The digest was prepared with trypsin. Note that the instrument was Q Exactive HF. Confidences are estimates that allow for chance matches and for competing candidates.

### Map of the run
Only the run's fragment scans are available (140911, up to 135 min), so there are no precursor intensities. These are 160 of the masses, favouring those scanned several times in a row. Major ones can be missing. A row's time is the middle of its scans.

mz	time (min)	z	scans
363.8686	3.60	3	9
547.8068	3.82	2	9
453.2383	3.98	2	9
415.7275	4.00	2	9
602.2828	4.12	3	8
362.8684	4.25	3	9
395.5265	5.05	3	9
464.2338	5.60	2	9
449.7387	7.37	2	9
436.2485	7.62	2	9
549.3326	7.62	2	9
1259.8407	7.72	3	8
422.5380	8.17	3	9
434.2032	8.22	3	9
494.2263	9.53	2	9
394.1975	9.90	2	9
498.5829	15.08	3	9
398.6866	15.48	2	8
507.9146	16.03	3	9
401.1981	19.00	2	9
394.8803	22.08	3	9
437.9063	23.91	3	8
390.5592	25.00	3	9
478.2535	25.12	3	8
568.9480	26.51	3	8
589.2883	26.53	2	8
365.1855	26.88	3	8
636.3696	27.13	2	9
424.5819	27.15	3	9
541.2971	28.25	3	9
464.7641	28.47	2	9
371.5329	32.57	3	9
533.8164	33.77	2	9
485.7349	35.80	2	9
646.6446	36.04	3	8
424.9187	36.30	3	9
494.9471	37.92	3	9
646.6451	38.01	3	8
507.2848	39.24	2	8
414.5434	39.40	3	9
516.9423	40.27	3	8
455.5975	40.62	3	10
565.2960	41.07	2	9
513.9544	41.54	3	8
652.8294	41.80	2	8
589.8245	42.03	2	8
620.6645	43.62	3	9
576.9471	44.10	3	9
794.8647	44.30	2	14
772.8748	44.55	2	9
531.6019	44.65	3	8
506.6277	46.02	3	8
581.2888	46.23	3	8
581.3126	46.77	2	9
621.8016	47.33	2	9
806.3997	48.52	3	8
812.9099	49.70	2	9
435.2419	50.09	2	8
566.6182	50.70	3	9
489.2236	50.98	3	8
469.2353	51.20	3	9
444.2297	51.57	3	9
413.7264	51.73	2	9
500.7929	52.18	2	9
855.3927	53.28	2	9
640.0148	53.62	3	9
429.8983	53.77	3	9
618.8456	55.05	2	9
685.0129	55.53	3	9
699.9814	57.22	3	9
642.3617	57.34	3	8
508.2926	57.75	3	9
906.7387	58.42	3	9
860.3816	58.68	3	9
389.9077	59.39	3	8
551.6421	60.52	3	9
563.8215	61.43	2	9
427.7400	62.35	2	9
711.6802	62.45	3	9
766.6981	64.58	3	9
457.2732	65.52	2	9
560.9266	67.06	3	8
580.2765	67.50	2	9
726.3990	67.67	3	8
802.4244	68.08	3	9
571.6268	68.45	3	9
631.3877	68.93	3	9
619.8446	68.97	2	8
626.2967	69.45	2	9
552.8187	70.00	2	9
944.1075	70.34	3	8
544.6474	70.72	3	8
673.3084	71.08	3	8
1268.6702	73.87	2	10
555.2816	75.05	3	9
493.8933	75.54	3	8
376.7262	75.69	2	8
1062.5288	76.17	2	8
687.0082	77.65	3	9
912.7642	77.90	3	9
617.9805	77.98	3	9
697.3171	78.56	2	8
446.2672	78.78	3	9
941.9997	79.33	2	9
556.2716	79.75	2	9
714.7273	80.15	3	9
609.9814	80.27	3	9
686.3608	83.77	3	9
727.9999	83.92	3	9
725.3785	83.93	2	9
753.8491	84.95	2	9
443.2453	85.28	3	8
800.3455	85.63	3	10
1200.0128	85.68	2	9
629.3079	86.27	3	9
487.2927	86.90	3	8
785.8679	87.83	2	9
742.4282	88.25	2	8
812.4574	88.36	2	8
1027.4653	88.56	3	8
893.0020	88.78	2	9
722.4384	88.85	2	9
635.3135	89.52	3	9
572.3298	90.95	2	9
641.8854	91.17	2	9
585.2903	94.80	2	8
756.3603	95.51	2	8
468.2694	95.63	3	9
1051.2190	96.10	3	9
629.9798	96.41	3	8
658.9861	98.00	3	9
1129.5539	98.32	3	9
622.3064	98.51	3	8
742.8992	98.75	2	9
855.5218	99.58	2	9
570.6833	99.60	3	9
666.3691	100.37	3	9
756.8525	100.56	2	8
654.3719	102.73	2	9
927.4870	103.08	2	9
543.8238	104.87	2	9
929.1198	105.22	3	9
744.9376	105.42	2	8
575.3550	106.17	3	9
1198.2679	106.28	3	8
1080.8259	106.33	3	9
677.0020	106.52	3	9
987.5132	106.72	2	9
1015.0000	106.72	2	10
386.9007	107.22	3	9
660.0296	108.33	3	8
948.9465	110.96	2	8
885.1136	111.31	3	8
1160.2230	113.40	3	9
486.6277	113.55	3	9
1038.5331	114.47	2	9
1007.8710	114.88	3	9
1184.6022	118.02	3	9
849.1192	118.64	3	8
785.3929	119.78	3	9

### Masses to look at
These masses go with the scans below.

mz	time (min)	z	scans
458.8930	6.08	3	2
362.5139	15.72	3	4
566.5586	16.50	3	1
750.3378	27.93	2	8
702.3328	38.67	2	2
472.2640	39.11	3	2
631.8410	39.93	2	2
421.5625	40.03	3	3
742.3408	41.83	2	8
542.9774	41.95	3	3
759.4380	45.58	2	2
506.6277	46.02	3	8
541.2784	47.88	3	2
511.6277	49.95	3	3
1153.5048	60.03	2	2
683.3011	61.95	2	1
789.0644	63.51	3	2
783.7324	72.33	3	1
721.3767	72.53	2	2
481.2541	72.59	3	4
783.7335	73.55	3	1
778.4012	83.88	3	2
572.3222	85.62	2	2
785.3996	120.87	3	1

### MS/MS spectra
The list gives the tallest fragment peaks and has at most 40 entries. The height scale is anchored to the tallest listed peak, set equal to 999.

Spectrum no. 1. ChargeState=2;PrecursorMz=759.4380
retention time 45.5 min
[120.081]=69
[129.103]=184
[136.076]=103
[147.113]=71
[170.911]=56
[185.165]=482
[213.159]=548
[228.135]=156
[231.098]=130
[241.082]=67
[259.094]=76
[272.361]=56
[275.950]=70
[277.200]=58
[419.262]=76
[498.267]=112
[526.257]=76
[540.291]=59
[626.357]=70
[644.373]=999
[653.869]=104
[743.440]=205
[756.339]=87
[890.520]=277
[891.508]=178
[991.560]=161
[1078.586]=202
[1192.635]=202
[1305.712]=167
Leading candidate: LVLNSTFVPQSGKK
Estimated probability: 99%
Fragment annotation: y6 (644.373); b2 (213.159); a2 (185.165); y8 (890.520); y7 (743.440); y11 (1192.635); y10 (1078.586); y1-H2O (129.103); y12 (1305.712); y9 (991.560); int. LN (228.135); int. PQSGK (498.267); y4 (419.262); y1 (147.113); y6-H2O (626.357); imm F (120.081)

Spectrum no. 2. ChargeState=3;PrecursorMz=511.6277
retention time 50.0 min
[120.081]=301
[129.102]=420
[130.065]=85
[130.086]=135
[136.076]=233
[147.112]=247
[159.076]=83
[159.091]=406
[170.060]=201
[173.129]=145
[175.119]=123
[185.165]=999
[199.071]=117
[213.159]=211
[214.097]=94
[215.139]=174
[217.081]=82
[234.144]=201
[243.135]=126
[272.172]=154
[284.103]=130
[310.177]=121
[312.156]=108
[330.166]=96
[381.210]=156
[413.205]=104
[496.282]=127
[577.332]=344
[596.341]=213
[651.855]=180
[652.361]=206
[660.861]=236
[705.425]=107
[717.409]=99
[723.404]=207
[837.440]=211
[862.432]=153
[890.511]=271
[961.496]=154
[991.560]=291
Leading candidate: VLESLTGQKPVFSK
Estimated probability: 99%
Fragment annotation: a2 (185.165); y1-H2O (129.102); y5 (577.332); imm F (120.081); y9 (991.560); y8 (890.511); y1 (147.112); y12^2+ (660.861); y11^2+ (596.341); b2 (213.159); y12-H2O^2+ M+1 (652.361); y2 (234.144); y12-H2O^2+ (651.855); int. LT (215.139); y3 (381.210); y1-NH3 (130.086); y9^2+ (496.282); int. LE (243.135); int. ES-H2O (199.071); int. LES-H2O (312.156); y6 (705.425); y13^2+ (717.409); int. LES (330.166); int. TG (159.076); int. ES (217.081)

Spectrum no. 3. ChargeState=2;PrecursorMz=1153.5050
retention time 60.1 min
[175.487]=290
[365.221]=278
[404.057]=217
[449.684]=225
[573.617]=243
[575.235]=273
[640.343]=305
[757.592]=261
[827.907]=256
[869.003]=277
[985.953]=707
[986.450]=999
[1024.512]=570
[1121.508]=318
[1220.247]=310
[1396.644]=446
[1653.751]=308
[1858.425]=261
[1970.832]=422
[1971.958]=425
Leading candidate: no peptide assigned

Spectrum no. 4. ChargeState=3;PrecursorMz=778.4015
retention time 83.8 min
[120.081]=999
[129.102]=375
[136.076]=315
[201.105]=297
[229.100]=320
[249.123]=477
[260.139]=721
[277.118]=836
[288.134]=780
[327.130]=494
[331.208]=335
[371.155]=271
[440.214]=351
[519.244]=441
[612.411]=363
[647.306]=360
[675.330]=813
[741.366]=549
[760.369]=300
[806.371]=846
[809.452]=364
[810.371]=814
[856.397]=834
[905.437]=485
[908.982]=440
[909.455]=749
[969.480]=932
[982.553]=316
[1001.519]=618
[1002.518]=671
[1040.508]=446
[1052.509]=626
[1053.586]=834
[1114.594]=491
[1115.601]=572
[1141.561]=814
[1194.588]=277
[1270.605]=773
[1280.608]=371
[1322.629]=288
Leading candidate: KVIISAPSADAPMFVMGVNEEK
Estimated probability: 90%
Fragment annotation: imm F (120.081); y7 (806.371); b11 (1053.586); y6 (675.330); y9 (1052.509); y8 (905.437); y4 (519.244); y1-H2O (129.102); y11 (1280.608); b6 (612.411); b10 (982.553); int. PSAD (371.155)

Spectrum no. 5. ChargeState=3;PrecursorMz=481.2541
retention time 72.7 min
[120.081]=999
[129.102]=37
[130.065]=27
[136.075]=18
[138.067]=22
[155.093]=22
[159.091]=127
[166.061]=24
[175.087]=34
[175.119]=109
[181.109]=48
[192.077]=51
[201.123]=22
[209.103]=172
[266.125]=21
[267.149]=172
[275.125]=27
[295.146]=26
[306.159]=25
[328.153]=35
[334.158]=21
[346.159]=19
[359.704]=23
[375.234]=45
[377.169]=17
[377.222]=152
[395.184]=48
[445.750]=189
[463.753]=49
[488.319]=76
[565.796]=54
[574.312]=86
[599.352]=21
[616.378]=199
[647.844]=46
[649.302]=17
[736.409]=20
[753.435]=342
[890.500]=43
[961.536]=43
Leading candidate: FFWAHHQLTVR
Estimated probability: 99%
Fragment annotation: imm F (120.081); y6 (753.435); y5 (616.378); y7^2+ (445.750); int. AH (209.103); a2 (267.149); y6^2+ (377.222); imm W (159.091); y1 (175.119); y9^2+ (574.312); y4 (488.319); y9-NH3^2+ (565.796); int. WAH (395.184); int. AH-CO (181.109); y10^2+ (647.844); y3 (375.234); y8 (961.536); y7 (890.500); int. HH (275.125); b2 (295.146); int. FW-CO (306.159); int. TV (201.123); int. HQ (266.125); int. FW (334.158); y5-NH3 (599.352); y6-NH3 (736.409); int. AHH (346.159)

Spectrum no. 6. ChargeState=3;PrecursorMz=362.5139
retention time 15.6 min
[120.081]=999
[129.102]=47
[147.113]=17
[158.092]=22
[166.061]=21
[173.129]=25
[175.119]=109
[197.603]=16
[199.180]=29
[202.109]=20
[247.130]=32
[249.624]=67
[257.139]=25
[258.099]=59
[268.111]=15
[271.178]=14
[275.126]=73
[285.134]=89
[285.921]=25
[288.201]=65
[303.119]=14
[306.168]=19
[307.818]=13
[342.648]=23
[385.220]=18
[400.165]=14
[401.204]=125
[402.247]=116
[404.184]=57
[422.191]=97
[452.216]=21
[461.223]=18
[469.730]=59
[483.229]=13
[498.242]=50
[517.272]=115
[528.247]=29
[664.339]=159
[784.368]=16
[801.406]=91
Leading candidate: FHHFDNLR
Estimated probability: 99%
Fragment annotation: imm F (120.081); y5 (664.339); y6^2+ (401.204); y3 (402.247); y4 (517.272); y1 (175.119); b3 (422.191); y6 (801.406); b2 (285.134); int. HH (275.126); y2 (288.201); y7^2+ (469.730); b3-H2O (404.184); int. HH-CO (247.130); a2 (257.139); b5^2+ (342.648); y1-NH3 (158.092); y3-NH3 (385.220); y7-NH3^2+ (461.223); y6-NH3 (784.368); y2-NH3 (271.178)

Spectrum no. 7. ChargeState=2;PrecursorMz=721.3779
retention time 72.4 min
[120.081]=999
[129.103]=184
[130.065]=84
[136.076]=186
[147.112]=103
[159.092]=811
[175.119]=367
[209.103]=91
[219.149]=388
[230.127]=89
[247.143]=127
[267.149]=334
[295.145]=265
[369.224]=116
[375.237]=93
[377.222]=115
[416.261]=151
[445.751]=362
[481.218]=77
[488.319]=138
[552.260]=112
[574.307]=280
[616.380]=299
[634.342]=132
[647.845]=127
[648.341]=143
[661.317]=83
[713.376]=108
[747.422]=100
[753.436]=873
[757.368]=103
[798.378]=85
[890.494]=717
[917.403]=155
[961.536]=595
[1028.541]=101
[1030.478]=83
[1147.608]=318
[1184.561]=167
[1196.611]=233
Same neutral mass as scan 5, in a different charge state and at about the same time. Recurring here: scan 5's y5, y6, y6^2+, y7, y7^2+, y8, y9^2+ and y10^2+.
Leading candidate: FFWAHHQLTVR
Estimated probability: 99%
Fragment annotation: imm F (120.081); y6 (753.436); imm W (159.092); y7 (890.494); y8 (961.536); y1 (175.119); y7^2+ (445.751); a2 (267.149); y9 (1147.608); y5 (616.380); y9^2+ (574.307); b2 (295.145); y10^2+ M+1 (648.341); y4 (488.319); y10^2+ (647.845); y6^2+ (377.222); b4 (552.260); y3 (375.237); int. AH (209.103); b3 (481.218)

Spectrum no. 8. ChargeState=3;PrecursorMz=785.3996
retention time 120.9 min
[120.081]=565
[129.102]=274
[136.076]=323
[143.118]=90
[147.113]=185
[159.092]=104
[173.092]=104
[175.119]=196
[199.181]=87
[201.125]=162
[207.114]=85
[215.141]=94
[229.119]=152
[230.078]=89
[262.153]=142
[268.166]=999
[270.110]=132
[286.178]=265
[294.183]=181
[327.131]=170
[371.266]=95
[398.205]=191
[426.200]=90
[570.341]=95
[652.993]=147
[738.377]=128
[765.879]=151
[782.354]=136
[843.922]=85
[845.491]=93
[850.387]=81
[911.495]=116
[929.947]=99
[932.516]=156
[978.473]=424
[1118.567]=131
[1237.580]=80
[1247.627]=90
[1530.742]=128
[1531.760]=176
Leading candidate: ATLIPGDGVGPELC[Carbamidomethyl]HVVMDVFK
Estimated probability: 90%
Fragment annotation: b3-H2O (268.166); imm F (120.081); y18^2+ (978.473); y1-H2O (129.102); b3 (286.178); y1 (147.113); y2 (294.183); int. PGDG (327.131); y13^2+ (765.879); int. PGD (270.110); y13 (1530.742); y6 (738.377); b2 (173.092); y17^2+ (929.947); int. TL (215.141); y10 (1247.627); int. PGDGV (426.200); int. GDG (230.078); y15^2+ (843.922)

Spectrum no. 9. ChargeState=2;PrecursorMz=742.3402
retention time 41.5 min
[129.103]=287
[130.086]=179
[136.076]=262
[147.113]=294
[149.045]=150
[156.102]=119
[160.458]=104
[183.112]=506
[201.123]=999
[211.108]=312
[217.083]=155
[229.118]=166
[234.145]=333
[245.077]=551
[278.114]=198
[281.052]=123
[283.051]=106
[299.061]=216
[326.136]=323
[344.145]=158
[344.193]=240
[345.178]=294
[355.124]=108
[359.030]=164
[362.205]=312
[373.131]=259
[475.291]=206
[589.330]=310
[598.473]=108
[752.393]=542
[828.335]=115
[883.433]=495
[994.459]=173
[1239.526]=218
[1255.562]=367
Leading candidate: EVDEQMYNIQSK
Estimated probability: 99%
Fragment annotation: a2 (201.123); int. DE (245.077); y6 (752.393); y7 (883.433); y10 (1255.562); y2 (234.145); b3-H2O (326.136); b2-H2O (211.108); y3 (362.205); y5 (589.330); y1 (147.113); y3-NH3 (345.178); y1-H2O (129.103); imm Y (136.076); y3-H2O (344.193); y4 (475.291); int. YN (278.114); y1-NH3 (130.086); y8-NH3 (994.459); b2 (229.118); b3 (344.145); int. DE-CO (217.083)

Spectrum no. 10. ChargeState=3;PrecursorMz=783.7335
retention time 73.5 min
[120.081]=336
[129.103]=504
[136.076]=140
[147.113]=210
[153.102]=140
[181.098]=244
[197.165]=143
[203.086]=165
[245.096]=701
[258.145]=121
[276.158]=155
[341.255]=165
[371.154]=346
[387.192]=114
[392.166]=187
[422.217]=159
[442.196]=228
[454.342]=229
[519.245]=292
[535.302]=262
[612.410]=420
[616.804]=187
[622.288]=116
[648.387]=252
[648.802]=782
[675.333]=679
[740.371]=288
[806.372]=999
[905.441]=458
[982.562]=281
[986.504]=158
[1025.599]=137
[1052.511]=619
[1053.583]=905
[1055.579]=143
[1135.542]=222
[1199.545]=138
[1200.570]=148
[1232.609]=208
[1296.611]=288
Compared with scan 4, this peptide measures about 16.00 Da heavier. Shared peaks include scan 4's b6, b10, y4, y6, y7, y8 and y9. Moved by the same mass: scan 4's y11 to 1296.611.
Leading candidate: KVIISAPSADAPM[Oxidation]FVMGVNEEK
Estimated probability: 99%
Fragment annotation: y7 (806.372); y11^2+ (648.802); int. PM[Oxidation] (245.096); y6 (675.333); y9 (1052.511); y1-H2O (129.103); y8 (905.441); b6 (612.410); imm F (120.081); y4 (519.245); y11 (1296.611); b10 (982.562); b4 (454.342); int. PSADA (442.196); y10-CH4SO (1135.542); y1 (147.113); y11-CH4SO (1232.609); int. PM[Oxidation]F (392.166); y11-CH4SO^2+ (616.804); b3 (341.255); y2 (276.158); y10 (1199.545); y2-H2O (258.145); y3-H2O (387.192)

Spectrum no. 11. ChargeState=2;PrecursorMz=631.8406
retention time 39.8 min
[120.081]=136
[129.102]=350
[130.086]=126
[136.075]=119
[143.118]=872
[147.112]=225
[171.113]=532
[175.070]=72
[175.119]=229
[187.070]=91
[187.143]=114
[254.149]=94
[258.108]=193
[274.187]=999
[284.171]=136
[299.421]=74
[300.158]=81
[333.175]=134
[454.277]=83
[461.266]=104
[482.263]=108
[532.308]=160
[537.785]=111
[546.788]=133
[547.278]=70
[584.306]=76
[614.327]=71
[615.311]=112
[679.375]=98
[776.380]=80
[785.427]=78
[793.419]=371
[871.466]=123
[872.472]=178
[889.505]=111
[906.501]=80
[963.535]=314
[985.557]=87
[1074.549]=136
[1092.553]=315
Leading candidate: GLEGLNFAKGEK
Estimated probability: 99%
Fragment annotation: a2 (143.118); b2 (171.113); y7 (793.419); y1-H2O (129.102); y10 (1092.553); y9 (963.535); y1 (147.112); y5 (532.308); y10-H2O (1074.549); imm F (120.081); y3 (333.175); y10^2+ (546.788); y1-NH3 (130.086); y10-H2O^2+ (537.785); y9^2+ (482.263); y4 (461.266); y6 (679.375); int. EG (187.070); b3 (300.158); y8 (906.501); y7-NH3 (776.380); b6 (584.306)

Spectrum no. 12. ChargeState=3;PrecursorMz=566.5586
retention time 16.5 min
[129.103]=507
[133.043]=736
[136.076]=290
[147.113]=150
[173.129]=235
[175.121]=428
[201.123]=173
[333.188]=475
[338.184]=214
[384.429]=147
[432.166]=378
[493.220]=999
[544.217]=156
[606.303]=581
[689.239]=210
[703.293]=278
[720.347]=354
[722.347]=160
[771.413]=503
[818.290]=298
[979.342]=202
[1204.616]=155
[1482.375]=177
Leading candidate: DC[Carbamidomethyl]RPC[Carbamidomethyl]EC[Carbamidomethyl]NLC[Carbamidomethyl]GTR
Estimated probability: 99%
Fragment annotation: y4 (493.220); imm C(cam) (133.043); y5 (606.303); y3 (333.188); y1 (175.121); b3 (432.166); y6 (720.347); b6 (818.290); y11-NH3^2+ (703.293)

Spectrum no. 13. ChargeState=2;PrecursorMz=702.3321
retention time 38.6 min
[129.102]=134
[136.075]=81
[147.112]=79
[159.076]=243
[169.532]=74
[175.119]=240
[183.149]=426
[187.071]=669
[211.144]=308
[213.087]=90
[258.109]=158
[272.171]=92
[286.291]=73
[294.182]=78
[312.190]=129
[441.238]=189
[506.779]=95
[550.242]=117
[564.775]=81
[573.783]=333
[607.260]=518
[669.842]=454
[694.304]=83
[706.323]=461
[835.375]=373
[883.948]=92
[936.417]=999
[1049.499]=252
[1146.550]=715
Leading candidate: DAAPLTEVGSQC[Carbamidomethyl]R
Estimated probability: 99%
Fragment annotation: y8 (936.417); y10 (1146.550); b2 (187.071); y5 (607.260); y6 (706.323); int. PL-CO (183.149); y7 (835.375); y10^2+ (573.783); int. PL (211.144); y9 (1049.499); a2 (159.076); y1 (175.119); b3 (258.109); int. PLT (312.190); y4 (550.242); y10-H2O^2+ (564.775); int. PLT-H2O (294.182)

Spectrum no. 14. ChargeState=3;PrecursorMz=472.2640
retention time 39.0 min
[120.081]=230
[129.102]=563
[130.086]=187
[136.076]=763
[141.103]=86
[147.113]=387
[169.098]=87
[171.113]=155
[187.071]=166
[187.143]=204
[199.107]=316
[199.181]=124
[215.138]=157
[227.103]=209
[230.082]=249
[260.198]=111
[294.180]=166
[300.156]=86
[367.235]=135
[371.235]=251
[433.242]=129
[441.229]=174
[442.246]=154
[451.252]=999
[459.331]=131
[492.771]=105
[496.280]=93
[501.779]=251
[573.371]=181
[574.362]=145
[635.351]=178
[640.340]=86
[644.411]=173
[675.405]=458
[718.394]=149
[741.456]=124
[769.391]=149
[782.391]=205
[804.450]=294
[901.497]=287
Leading candidate: EGLITPETDAKLK
Estimated probability: 99%
Fragment annotation: y8^2+ (451.252); y1-H2O (129.102); y6 (675.405); y1 (147.113); int. TP (199.107); y7 (804.450); y8 (901.497); y9^2+ (501.779); int. PE (227.103); int. IT-CO (187.143); y1-NH3 (130.086); b2 (187.071); int. IT (215.138); int. GL (171.113); y8-H2O^2+ (442.246); y5 (574.362); y4 (459.331); y2 (260.198); y9-H2O^2+ (492.771); b5-H2O (496.280); b3 (300.156)

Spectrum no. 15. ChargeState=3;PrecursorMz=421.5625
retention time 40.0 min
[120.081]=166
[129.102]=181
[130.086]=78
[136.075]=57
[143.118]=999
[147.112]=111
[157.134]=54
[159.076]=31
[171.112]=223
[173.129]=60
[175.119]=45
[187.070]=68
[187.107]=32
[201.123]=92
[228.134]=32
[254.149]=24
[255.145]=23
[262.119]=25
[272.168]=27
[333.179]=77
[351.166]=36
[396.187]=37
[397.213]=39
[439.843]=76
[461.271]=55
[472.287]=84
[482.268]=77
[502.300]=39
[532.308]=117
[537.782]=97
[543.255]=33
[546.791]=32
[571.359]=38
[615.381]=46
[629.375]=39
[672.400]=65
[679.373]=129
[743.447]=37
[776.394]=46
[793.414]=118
The same neutral mass as scan 11, at another charge and at about the same time. Shared peaks include scan 11's y1, y3, y4, y5, y6, y7, y9^2+ and y10^2+.
Leading candidate: GLEGLNFAKGEK
Estimated probability: 99%
Fragment annotation: a2 (143.118); b2 (171.112); y1-H2O (129.102); imm F (120.081); y6 (679.373); y7 (793.414); y5 (532.308); y1 (147.112); y10-H2O^2+ (537.782); y1-NH3 (130.086); y3 (333.179); y9^2+ (482.268); int. EG (187.070); y4 (461.271); y7-NH3 (776.394); y7^2+ (397.213); int. LN (228.134); y10^2+ (546.791); int. EG-CO (159.076); int. NF (262.119)

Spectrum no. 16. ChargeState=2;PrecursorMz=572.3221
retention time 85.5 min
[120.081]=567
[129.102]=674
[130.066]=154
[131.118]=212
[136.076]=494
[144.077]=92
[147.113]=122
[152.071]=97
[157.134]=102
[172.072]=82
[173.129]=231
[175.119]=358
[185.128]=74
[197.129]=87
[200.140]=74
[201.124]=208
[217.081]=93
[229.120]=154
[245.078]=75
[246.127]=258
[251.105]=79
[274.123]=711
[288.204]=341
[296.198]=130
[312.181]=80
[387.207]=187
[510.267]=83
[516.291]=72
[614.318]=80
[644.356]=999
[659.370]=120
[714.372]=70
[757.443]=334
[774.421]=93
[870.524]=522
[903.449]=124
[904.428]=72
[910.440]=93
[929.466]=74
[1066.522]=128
Leading candidate: LC[Carbamidomethyl]IIPVC[Carbamidomethyl]LR
Estimated probability: 85%
Fragment annotation: y5 (644.356); b2 (274.123); y7 (870.524); y1 (175.119); y2 (288.204); y6 (757.443); a2 (246.127); b3 (387.207); int. PV (197.129)

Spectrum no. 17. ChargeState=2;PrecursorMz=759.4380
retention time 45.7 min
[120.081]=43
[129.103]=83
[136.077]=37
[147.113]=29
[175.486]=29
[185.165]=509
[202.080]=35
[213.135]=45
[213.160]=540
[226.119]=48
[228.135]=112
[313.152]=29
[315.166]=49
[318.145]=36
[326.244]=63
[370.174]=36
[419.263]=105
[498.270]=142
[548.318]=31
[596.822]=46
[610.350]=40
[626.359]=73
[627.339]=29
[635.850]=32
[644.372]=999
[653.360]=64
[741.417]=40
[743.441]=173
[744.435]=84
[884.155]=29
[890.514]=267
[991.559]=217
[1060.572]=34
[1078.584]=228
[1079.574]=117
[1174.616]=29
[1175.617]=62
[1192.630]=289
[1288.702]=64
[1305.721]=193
The same precursor as scan 1 and at about the same time. Recurring here: scan 1's y4, y6, y7, y8, y9, y10, y11 and y12.
Leading candidate: LVLNSTFVPQSGKK
Estimated probability: 99%
Fragment annotation: y6 (644.372); b2 (213.160); a2 (185.165); y11 (1192.630); y8 (890.514); y10 (1078.584); y9 (991.559); y12 (1305.721); y7 (743.441); int. PQSGK (498.270); int. LN (228.135); y4 (419.263); y1-H2O (129.103); y6-H2O (626.359); y12^2+ (653.360); y12-NH3 (1288.702); b3 (326.244); y11-NH3 (1175.617); int. LNS (315.166); int. PQ (226.119); y11^2+ (596.822); imm F (120.081); b6-H2O (610.350); int. PQSG (370.174); int. NS (202.080); y10-H2O (1060.572); y1 (147.113); int. PQS (313.152); y6-NH3 (627.339); y11-H2O (1174.616)

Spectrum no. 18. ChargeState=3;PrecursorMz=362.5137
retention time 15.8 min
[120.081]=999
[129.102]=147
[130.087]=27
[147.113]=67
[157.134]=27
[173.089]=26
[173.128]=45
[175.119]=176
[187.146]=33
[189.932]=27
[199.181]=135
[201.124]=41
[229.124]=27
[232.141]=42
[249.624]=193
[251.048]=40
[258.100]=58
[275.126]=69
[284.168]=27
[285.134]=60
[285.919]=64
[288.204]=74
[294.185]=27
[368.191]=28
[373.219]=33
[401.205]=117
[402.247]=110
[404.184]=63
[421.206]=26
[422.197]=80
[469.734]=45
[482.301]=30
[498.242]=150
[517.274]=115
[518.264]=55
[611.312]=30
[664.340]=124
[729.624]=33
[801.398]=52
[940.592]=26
The same precursor as scan 6 and at about the same time. The peaks in common include scan 6's y1, y2, y3, y4, y5, y6, y6^2+ and y7^2+.
Leading candidate: FHHFDNLR
Estimated probability: 99%
Fragment annotation: imm F (120.081); y1 (175.119); y5 (664.340); y6^2+ (401.205); y4 (517.274); y3 (402.247); b3 (422.197); y2 (288.204); int. HH (275.126); b3-H2O (404.184); b2 (285.134); y6 (801.398); y7^2+ (469.734)

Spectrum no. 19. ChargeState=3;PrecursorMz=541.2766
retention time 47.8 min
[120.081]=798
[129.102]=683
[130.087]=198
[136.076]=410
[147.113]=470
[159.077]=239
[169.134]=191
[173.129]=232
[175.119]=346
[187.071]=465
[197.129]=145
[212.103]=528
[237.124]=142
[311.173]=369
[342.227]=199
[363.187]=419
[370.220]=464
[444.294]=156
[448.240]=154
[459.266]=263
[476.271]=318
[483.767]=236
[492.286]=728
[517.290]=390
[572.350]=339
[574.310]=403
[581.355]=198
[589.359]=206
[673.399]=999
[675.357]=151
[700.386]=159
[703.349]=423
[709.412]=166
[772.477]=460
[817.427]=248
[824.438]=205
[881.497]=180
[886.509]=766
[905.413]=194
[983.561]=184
Leading candidate: RNVFGESDQLISEK
Estimated probability: 99%
Fragment annotation: imm F (120.081); y1-H2O (129.102); y1 (147.113); b3 (370.220); b6 (703.349); y3 (363.187); b5 (574.310); b4 (517.290); y4 (476.271); y5 (589.359); a3 (342.227); y1-NH3 (130.087); b8 (905.413); y6-NH3 (700.386); a6 (675.357)

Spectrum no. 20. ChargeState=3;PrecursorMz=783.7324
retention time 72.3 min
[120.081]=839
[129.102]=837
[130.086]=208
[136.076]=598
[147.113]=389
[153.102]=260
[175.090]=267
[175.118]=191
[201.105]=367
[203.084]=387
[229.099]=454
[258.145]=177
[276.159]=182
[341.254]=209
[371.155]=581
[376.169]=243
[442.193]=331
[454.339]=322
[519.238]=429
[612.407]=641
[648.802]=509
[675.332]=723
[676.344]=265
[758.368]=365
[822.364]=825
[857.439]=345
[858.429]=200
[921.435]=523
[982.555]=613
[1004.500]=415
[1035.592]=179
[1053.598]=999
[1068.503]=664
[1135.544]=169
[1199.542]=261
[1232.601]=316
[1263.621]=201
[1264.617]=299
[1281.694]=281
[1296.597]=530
Same precursor as scan 10. A modification may sit on another residue here, which would move the fragments between the two sites. Recurring here: that scan's b10, y1, y2, y4, y6, y10, y11 and y11^2+.
Leading candidate: KVIISAPSADAPMFVM[Oxidation]GVNEEK
Estimated probability: 99%
Fragment annotation: b11 (1053.598); imm F (120.081); y1-H2O (129.102); y7 (822.364); y6 (675.332); y9 (1068.503); b6 (612.407); b10 (982.555); int. PSAD (371.155); y11 (1296.597); y8 (921.435); y11^2+ (648.802); int. PM (229.099); y4 (519.238); y9-CH4SO (1004.500); y1 (147.113); int. PM-CO (201.105); y7-CH4SO (758.368); b17-H2O^2+ (857.439); int. PSADA (442.193); b4 (454.339); y11-CH4SO (1232.601); b13 (1281.694); y10 (1199.542); int. PMF (376.169); b3 (341.254); y1-NH3 (130.086); y2 (276.159); b11-H2O (1035.592); y2-H2O (258.145); y10-CH4SO (1135.544)

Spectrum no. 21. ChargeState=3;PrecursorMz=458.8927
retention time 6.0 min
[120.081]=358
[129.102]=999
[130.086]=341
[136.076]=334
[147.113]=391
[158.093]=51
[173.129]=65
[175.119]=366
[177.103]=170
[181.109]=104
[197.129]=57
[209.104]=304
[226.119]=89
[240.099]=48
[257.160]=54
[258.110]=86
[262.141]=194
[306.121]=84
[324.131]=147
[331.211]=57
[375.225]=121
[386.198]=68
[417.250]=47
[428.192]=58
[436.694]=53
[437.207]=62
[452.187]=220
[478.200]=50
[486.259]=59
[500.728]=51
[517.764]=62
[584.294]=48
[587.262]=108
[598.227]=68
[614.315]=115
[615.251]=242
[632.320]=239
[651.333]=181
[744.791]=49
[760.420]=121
Leading candidate: HADQYKEQLDK
Estimated probability: 99%
Fragment annotation: y1-H2O (129.102); y1 (147.113); y1-NH3 (130.086); imm Y (136.076); b2 (209.104); b5 (615.251); y5 (632.320); b4 (452.187); y2 (262.141); b3 (324.131); y3 (375.225); y6 (760.420); y5-H2O (614.315); a5 (587.262); a2 (181.109); int. EQ (258.110); b3-H2O (306.121); b5-NH3 (598.227); y8-NH3^2+ (517.764); y4-NH3 (486.259); b7-NH3^2+ (428.192); b7^2+ (436.694); b8^2+ (500.728); int. EQ-H2O (240.099)

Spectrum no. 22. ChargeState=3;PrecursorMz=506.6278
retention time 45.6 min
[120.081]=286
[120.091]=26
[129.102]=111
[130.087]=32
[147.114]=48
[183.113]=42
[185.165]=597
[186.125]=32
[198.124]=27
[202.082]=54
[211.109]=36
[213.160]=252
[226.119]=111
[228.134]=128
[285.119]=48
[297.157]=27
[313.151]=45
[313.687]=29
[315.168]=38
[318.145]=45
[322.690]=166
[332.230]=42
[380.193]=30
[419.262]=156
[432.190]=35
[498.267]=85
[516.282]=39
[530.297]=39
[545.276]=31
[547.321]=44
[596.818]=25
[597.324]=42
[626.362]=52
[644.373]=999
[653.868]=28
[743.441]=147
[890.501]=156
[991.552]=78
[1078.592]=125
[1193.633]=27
The same neutral mass as scan 1, at another charge and at about the same time. Recurring here: that scan's b2, y1, y4, y6, y7, y8, y9 and y10.
Leading candidate: LVLNSTFVPQSGKK
Estimated probability: 99%
Fragment annotation: y6 (644.373); a2 (185.165); imm F (120.081); b2 (213.160); y6^2+ (322.690); y4 (419.262); y8 (890.501); y7 (743.441); int. LN (228.134); y10 (1078.592); int. PQ (226.119); y1-H2O (129.102); int. PQSGK (498.267); y9 (991.552); int. NS (202.082); y6-H2O (626.362); y1 (147.114); int. PQS (313.151); y5 (547.321); y3 (332.230); y5-NH3 (530.297); int. LNS (315.168); y1-NH3 (130.087); int. GK (186.125); y6-H2O^2+ (313.687); int. PQ-CO (198.124); int. LNS-H2O (297.157); y11^2+ (596.818)

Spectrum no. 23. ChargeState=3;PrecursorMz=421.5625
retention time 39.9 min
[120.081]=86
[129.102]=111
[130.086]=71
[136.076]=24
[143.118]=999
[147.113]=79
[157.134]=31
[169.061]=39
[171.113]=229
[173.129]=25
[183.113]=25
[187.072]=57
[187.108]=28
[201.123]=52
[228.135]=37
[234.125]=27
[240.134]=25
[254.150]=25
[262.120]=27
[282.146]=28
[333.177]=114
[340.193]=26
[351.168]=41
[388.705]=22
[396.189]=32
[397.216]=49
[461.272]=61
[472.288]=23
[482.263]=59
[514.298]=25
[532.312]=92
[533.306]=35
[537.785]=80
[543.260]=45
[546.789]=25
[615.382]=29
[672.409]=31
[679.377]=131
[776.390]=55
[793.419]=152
Same precursor as scan 15 and at about the same time. Recurring here: scan 15's y3, y4, y5, y6, y7, y7^2+, y9^2+ and y10^2+.
Leading candidate: GLEGLNFAKGEK
Estimated probability: 99%
Fragment annotation: a2 (143.118); b2 (171.113); y7 (793.419); y6 (679.377); y3 (333.177); y1-H2O (129.102); y5 (532.312); imm F (120.081); y10-H2O^2+ (537.785); y1 (147.113); y1-NH3 (130.086); y4 (461.272); y9^2+ (482.263); int. EG (187.072); y7-NH3 (776.390); y7^2+ (397.216); int. EG-H2O (169.061); int. LN (228.135); b3-H2O (282.146); int. NF (262.120); int. NF-CO (234.125); y6^2+ (340.193); y10^2+ (546.789); y5-H2O (514.298); y7-NH3^2+ (388.705)

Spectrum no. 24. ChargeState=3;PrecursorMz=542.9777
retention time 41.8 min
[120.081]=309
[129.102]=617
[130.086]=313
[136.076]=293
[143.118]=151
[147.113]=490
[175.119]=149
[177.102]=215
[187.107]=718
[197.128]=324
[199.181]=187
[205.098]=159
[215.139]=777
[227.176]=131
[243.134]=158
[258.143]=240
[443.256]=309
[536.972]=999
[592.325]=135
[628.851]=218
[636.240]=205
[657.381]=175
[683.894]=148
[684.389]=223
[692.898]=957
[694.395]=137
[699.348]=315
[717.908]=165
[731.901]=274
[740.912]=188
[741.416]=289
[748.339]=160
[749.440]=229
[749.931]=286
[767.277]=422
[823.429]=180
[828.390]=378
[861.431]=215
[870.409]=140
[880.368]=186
Leading candidate: ELALREELIRQEK
Estimated probability: 90%
Fragment annotation: p-H2O^3+ (536.972); y11^2+ (692.898); a2 (215.139); y1-H2O (129.102); y1 (147.113); y1-NH3 (130.086); b12^2+ M+1 (741.416); b12-H2O^2+ (731.901); y2-H2O (258.143); y12^2+ (749.440); y11-NH3^2+ (684.389); b12^2+ (740.912); int. LI-CO (199.181); b7-H2O (823.429); y10^2+ (657.381); b2 (243.134); y11-H2O^2+ (683.894); y9-NH3^2+ (592.325); int. LI (227.176)

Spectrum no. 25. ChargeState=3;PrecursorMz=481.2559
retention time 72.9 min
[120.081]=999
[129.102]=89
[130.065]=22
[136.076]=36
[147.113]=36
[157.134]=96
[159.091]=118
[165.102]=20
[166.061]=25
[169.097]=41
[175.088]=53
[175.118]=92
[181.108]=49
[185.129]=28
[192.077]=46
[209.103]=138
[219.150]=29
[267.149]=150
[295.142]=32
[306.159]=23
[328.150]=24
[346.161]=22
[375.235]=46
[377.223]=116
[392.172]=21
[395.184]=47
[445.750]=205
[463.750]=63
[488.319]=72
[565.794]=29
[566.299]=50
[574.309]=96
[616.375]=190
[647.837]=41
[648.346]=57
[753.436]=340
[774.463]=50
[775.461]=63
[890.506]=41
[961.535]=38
Same neutral mass as scan 7, at another charge and at about the same time. Shared peaks include that scan's y5, y6, y6^2+, y7, y7^2+, y8, y9^2+ and y10^2+.
Leading candidate: FFWAHHQLTVR
Estimated probability: 99%
Fragment annotation: imm F (120.081); y6 (753.436); y7^2+ (445.750); y5 (616.375); a2 (267.149); int. AH (209.103); imm W (159.091); y6^2+ (377.223); y9^2+ (574.309); y1 (175.118); y4 (488.319); int. AH-CO (181.108); int. WAH (395.184); y3 (375.235); y7 (890.506); y10^2+ (647.837); y8 (961.535); b2 (295.142); y9-NH3^2+ (565.794); int. AHH (346.161)

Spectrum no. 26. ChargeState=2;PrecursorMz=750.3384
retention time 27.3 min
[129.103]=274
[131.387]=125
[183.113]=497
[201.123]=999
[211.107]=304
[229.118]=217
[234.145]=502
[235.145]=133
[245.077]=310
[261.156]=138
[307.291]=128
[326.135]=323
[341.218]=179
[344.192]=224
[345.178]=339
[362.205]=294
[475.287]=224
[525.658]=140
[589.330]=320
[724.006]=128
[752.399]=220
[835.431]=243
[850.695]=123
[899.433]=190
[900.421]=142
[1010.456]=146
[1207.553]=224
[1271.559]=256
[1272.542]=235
Against scan 9, the neutral mass is about 16.00 Da heavier. Shared peaks include that scan's b2, y2, y3, y4, y5 and y6. Moved by the same mass: scan 9's y7 to 899.433, y10 to 1271.559.
Leading candidate: EVDEQM[Oxidation]YNIQSK
Estimated probability: 99%
Fragment annotation: a2 (201.123); y2 (234.145); y3-NH3 (345.178); b3-H2O (326.135); y5 (589.330); int. DE (245.077); b2-H2O (211.107); y3 (362.205); y1-H2O (129.103); y10 (1271.559); y7-CH4SO (835.431); y3-H2O (344.192); y4 (475.287); y6 (752.399); b2 (229.118); y7 (899.433); y8-NH3 (1010.456)

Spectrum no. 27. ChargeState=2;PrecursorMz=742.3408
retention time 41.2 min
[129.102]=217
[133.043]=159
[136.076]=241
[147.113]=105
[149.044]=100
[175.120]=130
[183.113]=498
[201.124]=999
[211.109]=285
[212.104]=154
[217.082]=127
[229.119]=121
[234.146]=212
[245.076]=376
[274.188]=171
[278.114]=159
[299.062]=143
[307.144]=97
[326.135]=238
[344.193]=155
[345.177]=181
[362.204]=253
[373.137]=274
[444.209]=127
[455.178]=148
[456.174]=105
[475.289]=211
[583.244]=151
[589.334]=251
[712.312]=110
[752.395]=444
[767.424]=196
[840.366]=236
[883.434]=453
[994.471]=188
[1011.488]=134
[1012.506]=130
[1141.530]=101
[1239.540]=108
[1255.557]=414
Same precursor as scan 9 and at about the same time. Recurring here: that scan's y1, y2, y3, y4, y5, y6, y7 and y10.
Leading candidate: EVDEQMYNIQSK
Estimated probability: 99%
Fragment annotation: a2 (201.124); y7 (883.434); y6 (752.395); y10 (1255.557); int. DE (245.076); b2-H2O (211.109); int. DEQ (373.137); y3 (362.204); y5 (589.334); imm Y (136.076); b3-H2O (326.135); y1-H2O (129.102); y2 (234.146); y4 (475.289); y8-NH3 (994.471); y3-NH3 (345.177); int. YN (278.114); y3-H2O (344.193); b5-H2O (583.244); b4-H2O (455.178); y8 (1011.488); int. DE-CO (217.082); b2 (229.119); y1 (147.113)

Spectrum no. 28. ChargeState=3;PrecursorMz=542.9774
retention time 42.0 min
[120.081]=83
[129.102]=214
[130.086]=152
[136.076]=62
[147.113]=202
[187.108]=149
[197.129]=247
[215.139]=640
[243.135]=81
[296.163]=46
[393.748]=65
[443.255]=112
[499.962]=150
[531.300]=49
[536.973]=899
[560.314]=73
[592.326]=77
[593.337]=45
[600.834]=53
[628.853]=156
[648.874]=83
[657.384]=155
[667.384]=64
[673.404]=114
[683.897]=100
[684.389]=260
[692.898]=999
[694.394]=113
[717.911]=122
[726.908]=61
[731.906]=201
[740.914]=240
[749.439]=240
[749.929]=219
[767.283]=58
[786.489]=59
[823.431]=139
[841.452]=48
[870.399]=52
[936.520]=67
Same precursor as scan 24 and at about the same time. Recurring here: that scan's b2, b12^2+, y1, y10^2+, y11^2+ and y12^2+.
Leading candidate: ELALREELIRQEK
Estimated probability: 99%
Fragment annotation: y11^2+ (692.898); p-H2O^3+ (536.973); a2 (215.139); y11-NH3^2+ (684.389); y12^2+ (749.439); b12^2+ (740.914); y1-H2O (129.102); y1 (147.113); b12-H2O^2+ (731.906); y10^2+ (657.384); y1-NH3 (130.086); y12^3+ (499.962); b7-H2O (823.431); y5 (673.404); b6-H2O (694.394); y11-H2O^2+ (683.897); y10-NH3^2+ (648.874); b2 (243.135); y9-NH3^2+ (592.326); y4 (560.314); b8-H2O (936.520); y6^2+ (393.748); b11-H2O^2+ (667.384); y6 (786.489); y9^2+ (600.834); b7 (841.452); b3-H2O (296.163)

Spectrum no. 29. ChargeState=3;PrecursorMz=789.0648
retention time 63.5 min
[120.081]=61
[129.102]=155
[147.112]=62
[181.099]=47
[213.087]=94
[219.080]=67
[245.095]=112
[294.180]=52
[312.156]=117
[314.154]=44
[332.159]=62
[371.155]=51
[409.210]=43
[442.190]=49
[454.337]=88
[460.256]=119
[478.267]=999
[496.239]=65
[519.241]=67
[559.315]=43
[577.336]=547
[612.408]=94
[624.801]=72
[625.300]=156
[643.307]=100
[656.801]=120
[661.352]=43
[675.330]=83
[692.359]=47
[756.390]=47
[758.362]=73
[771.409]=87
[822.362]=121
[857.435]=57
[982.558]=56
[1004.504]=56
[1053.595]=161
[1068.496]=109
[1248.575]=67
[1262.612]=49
Relative to scan 10, the neutral mass is about 15.99 Da heavier. Shared peaks include that scan's b4, b6, b10, y1, y4 and y6. Moved by the same mass, divided by the ion's charge: that scan's y7 to 822.362, y9 to 1068.496, y11^2+ to 656.801.
Leading candidate: KVIISAPSADAPM[Oxidation]FVM[Oxidation]GVNEEK
Estimated probability: 90%
Fragment annotation: b11 (1053.595); y1-H2O (129.102); y7 (822.362); y11^2+ (656.801); y9 (1068.496); b6 (612.408); b4 (454.337); y6 (675.330); y7-CH4SO (758.362); y11-CH4SO^2+ (624.801); y4 (519.241); y1 (147.112); imm F (120.081); y8-CH4SO (857.435); y9-CH4SO (1004.504); b10 (982.558); int. PSAD (371.155); int. PSADA (442.190)

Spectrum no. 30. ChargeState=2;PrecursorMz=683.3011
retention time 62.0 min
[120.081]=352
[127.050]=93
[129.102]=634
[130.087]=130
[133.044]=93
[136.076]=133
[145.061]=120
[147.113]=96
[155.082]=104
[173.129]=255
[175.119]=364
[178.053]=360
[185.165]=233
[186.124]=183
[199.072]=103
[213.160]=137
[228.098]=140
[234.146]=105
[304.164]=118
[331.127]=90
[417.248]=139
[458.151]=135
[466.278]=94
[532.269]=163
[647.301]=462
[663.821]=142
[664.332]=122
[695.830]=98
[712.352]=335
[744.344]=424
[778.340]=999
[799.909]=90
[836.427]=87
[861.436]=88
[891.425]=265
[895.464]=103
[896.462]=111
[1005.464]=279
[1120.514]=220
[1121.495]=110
Leading candidate: GSTDNLMDDVE[Methyl]R
Estimated probability: 55%
Other possibilities: GSTDNLMDD[Methyl]VER (25%)
Fragment annotation (first sequence): y6 (778.340); y5 (647.301); y1 (175.119); y8 (1005.464); y7 (891.425); y4 (532.269); b3-H2O (228.098); y3 (417.248); b5-NH3 (458.151); b2 (145.061); b2-H2O (127.050); int. TDN (331.127)

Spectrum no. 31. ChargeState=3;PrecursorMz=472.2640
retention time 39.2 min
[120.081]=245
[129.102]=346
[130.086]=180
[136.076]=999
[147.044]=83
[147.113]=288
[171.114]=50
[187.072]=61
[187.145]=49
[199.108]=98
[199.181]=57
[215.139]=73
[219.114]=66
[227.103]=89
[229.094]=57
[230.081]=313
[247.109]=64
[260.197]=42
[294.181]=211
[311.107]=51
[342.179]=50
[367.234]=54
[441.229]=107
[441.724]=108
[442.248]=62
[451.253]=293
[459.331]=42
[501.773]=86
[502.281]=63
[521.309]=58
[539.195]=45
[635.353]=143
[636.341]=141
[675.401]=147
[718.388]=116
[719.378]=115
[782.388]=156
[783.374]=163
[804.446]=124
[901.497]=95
Same precursor as scan 14 and at about the same time. The peaks in common include that scan's y1, y2, y4, y6, y7, y8, y8^2+ and y9^2+.
Leading candidate: EGLITPETDAKLK
Estimated probability: 99%
Fragment annotation: y1-H2O (129.102); y8^2+ (451.253); y1 (147.113); y1-NH3 (130.086); y6 (675.401); y7 (804.446); y8 (901.497); y9^2+ (501.773); y8-H2O^2+ (442.248); b2 (187.072); y2 (260.197); y4 (459.331)
Probably mixed in: YM[Oxidation]NNIFK (2+), giving y2 (294.181); b2 (311.107); y4 (521.309); b4 (539.195); y5 (635.353); y6 (782.388)

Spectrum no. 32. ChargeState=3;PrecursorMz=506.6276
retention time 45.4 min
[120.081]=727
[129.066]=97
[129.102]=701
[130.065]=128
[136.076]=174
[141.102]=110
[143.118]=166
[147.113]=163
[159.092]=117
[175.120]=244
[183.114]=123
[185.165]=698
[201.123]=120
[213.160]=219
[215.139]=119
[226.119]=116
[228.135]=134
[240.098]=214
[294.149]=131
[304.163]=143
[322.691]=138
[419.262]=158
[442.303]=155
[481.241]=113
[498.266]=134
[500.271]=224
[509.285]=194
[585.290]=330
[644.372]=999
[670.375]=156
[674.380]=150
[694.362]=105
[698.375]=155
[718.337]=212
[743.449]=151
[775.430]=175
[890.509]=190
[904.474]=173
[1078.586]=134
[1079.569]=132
The same neutral mass as scan 1, in a different charge state and at about the same time. The peaks in common include that scan's b2, y1, y4, y6, y7, y8 and y10.
Leading candidate: LVLNSTFVPQSGKK
Estimated probability: 99%
Fragment annotation: y6 (644.372); imm F (120.081); y1-H2O (129.102); a2 (185.165); b2 (213.160); y8 (890.509); b7 (775.430); y1 (147.113); y4 (419.262); y7 (743.449); y6^2+ (322.691); int. PQSGK (498.266); y10 (1078.586); int. LN (228.135); int. PQ (226.119)

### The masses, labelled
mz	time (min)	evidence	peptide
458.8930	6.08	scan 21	HADQYKEQLDK
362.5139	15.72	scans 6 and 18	FHHFDNLR
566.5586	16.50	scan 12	DC[Carbamidomethyl]RPC[Carbamidomethyl]EC[Carbamidomethyl]NLC[Carbamidomethyl]GTR
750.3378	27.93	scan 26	EVDEQM[Oxidation]YNIQSK
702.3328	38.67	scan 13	DAAPLTEVGSQC[Carbamidomethyl]R
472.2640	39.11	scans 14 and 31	EGLITPETDAKLK
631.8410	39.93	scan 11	GLEGLNFAKGEK
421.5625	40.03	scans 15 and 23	GLEGLNFAKGEK
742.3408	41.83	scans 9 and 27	EVDEQMYNIQSK
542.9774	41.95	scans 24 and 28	ELALREELIRQEK
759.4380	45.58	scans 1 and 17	LVLNSTFVPQSGKK
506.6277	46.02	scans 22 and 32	LVLNSTFVPQSGKK
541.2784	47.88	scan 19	RNVFGESDQLISEK
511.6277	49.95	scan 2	VLESLTGQKPVFSK
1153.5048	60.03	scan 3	unassigned
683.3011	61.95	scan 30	GSTDNLMDDVE[Methyl]R (uncertain)
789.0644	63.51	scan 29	KVIISAPSADAPM[Oxidation]FVM[Oxidation]GVNEEK
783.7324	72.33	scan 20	KVIISAPSADAPMFVM[Oxidation]GVNEEK
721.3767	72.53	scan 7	FFWAHHQLTVR
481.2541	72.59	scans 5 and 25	FFWAHHQLTVR
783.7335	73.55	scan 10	KVIISAPSADAPM[Oxidation]FVMGVNEEK
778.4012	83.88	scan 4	KVIISAPSADAPMFVMGVNEEK
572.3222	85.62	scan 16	LC[Carbamidomethyl]IIPVC[Carbamidomethyl]LR
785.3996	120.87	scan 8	ATLIPGDGVGPELC[Carbamidomethyl]HVVMDVFK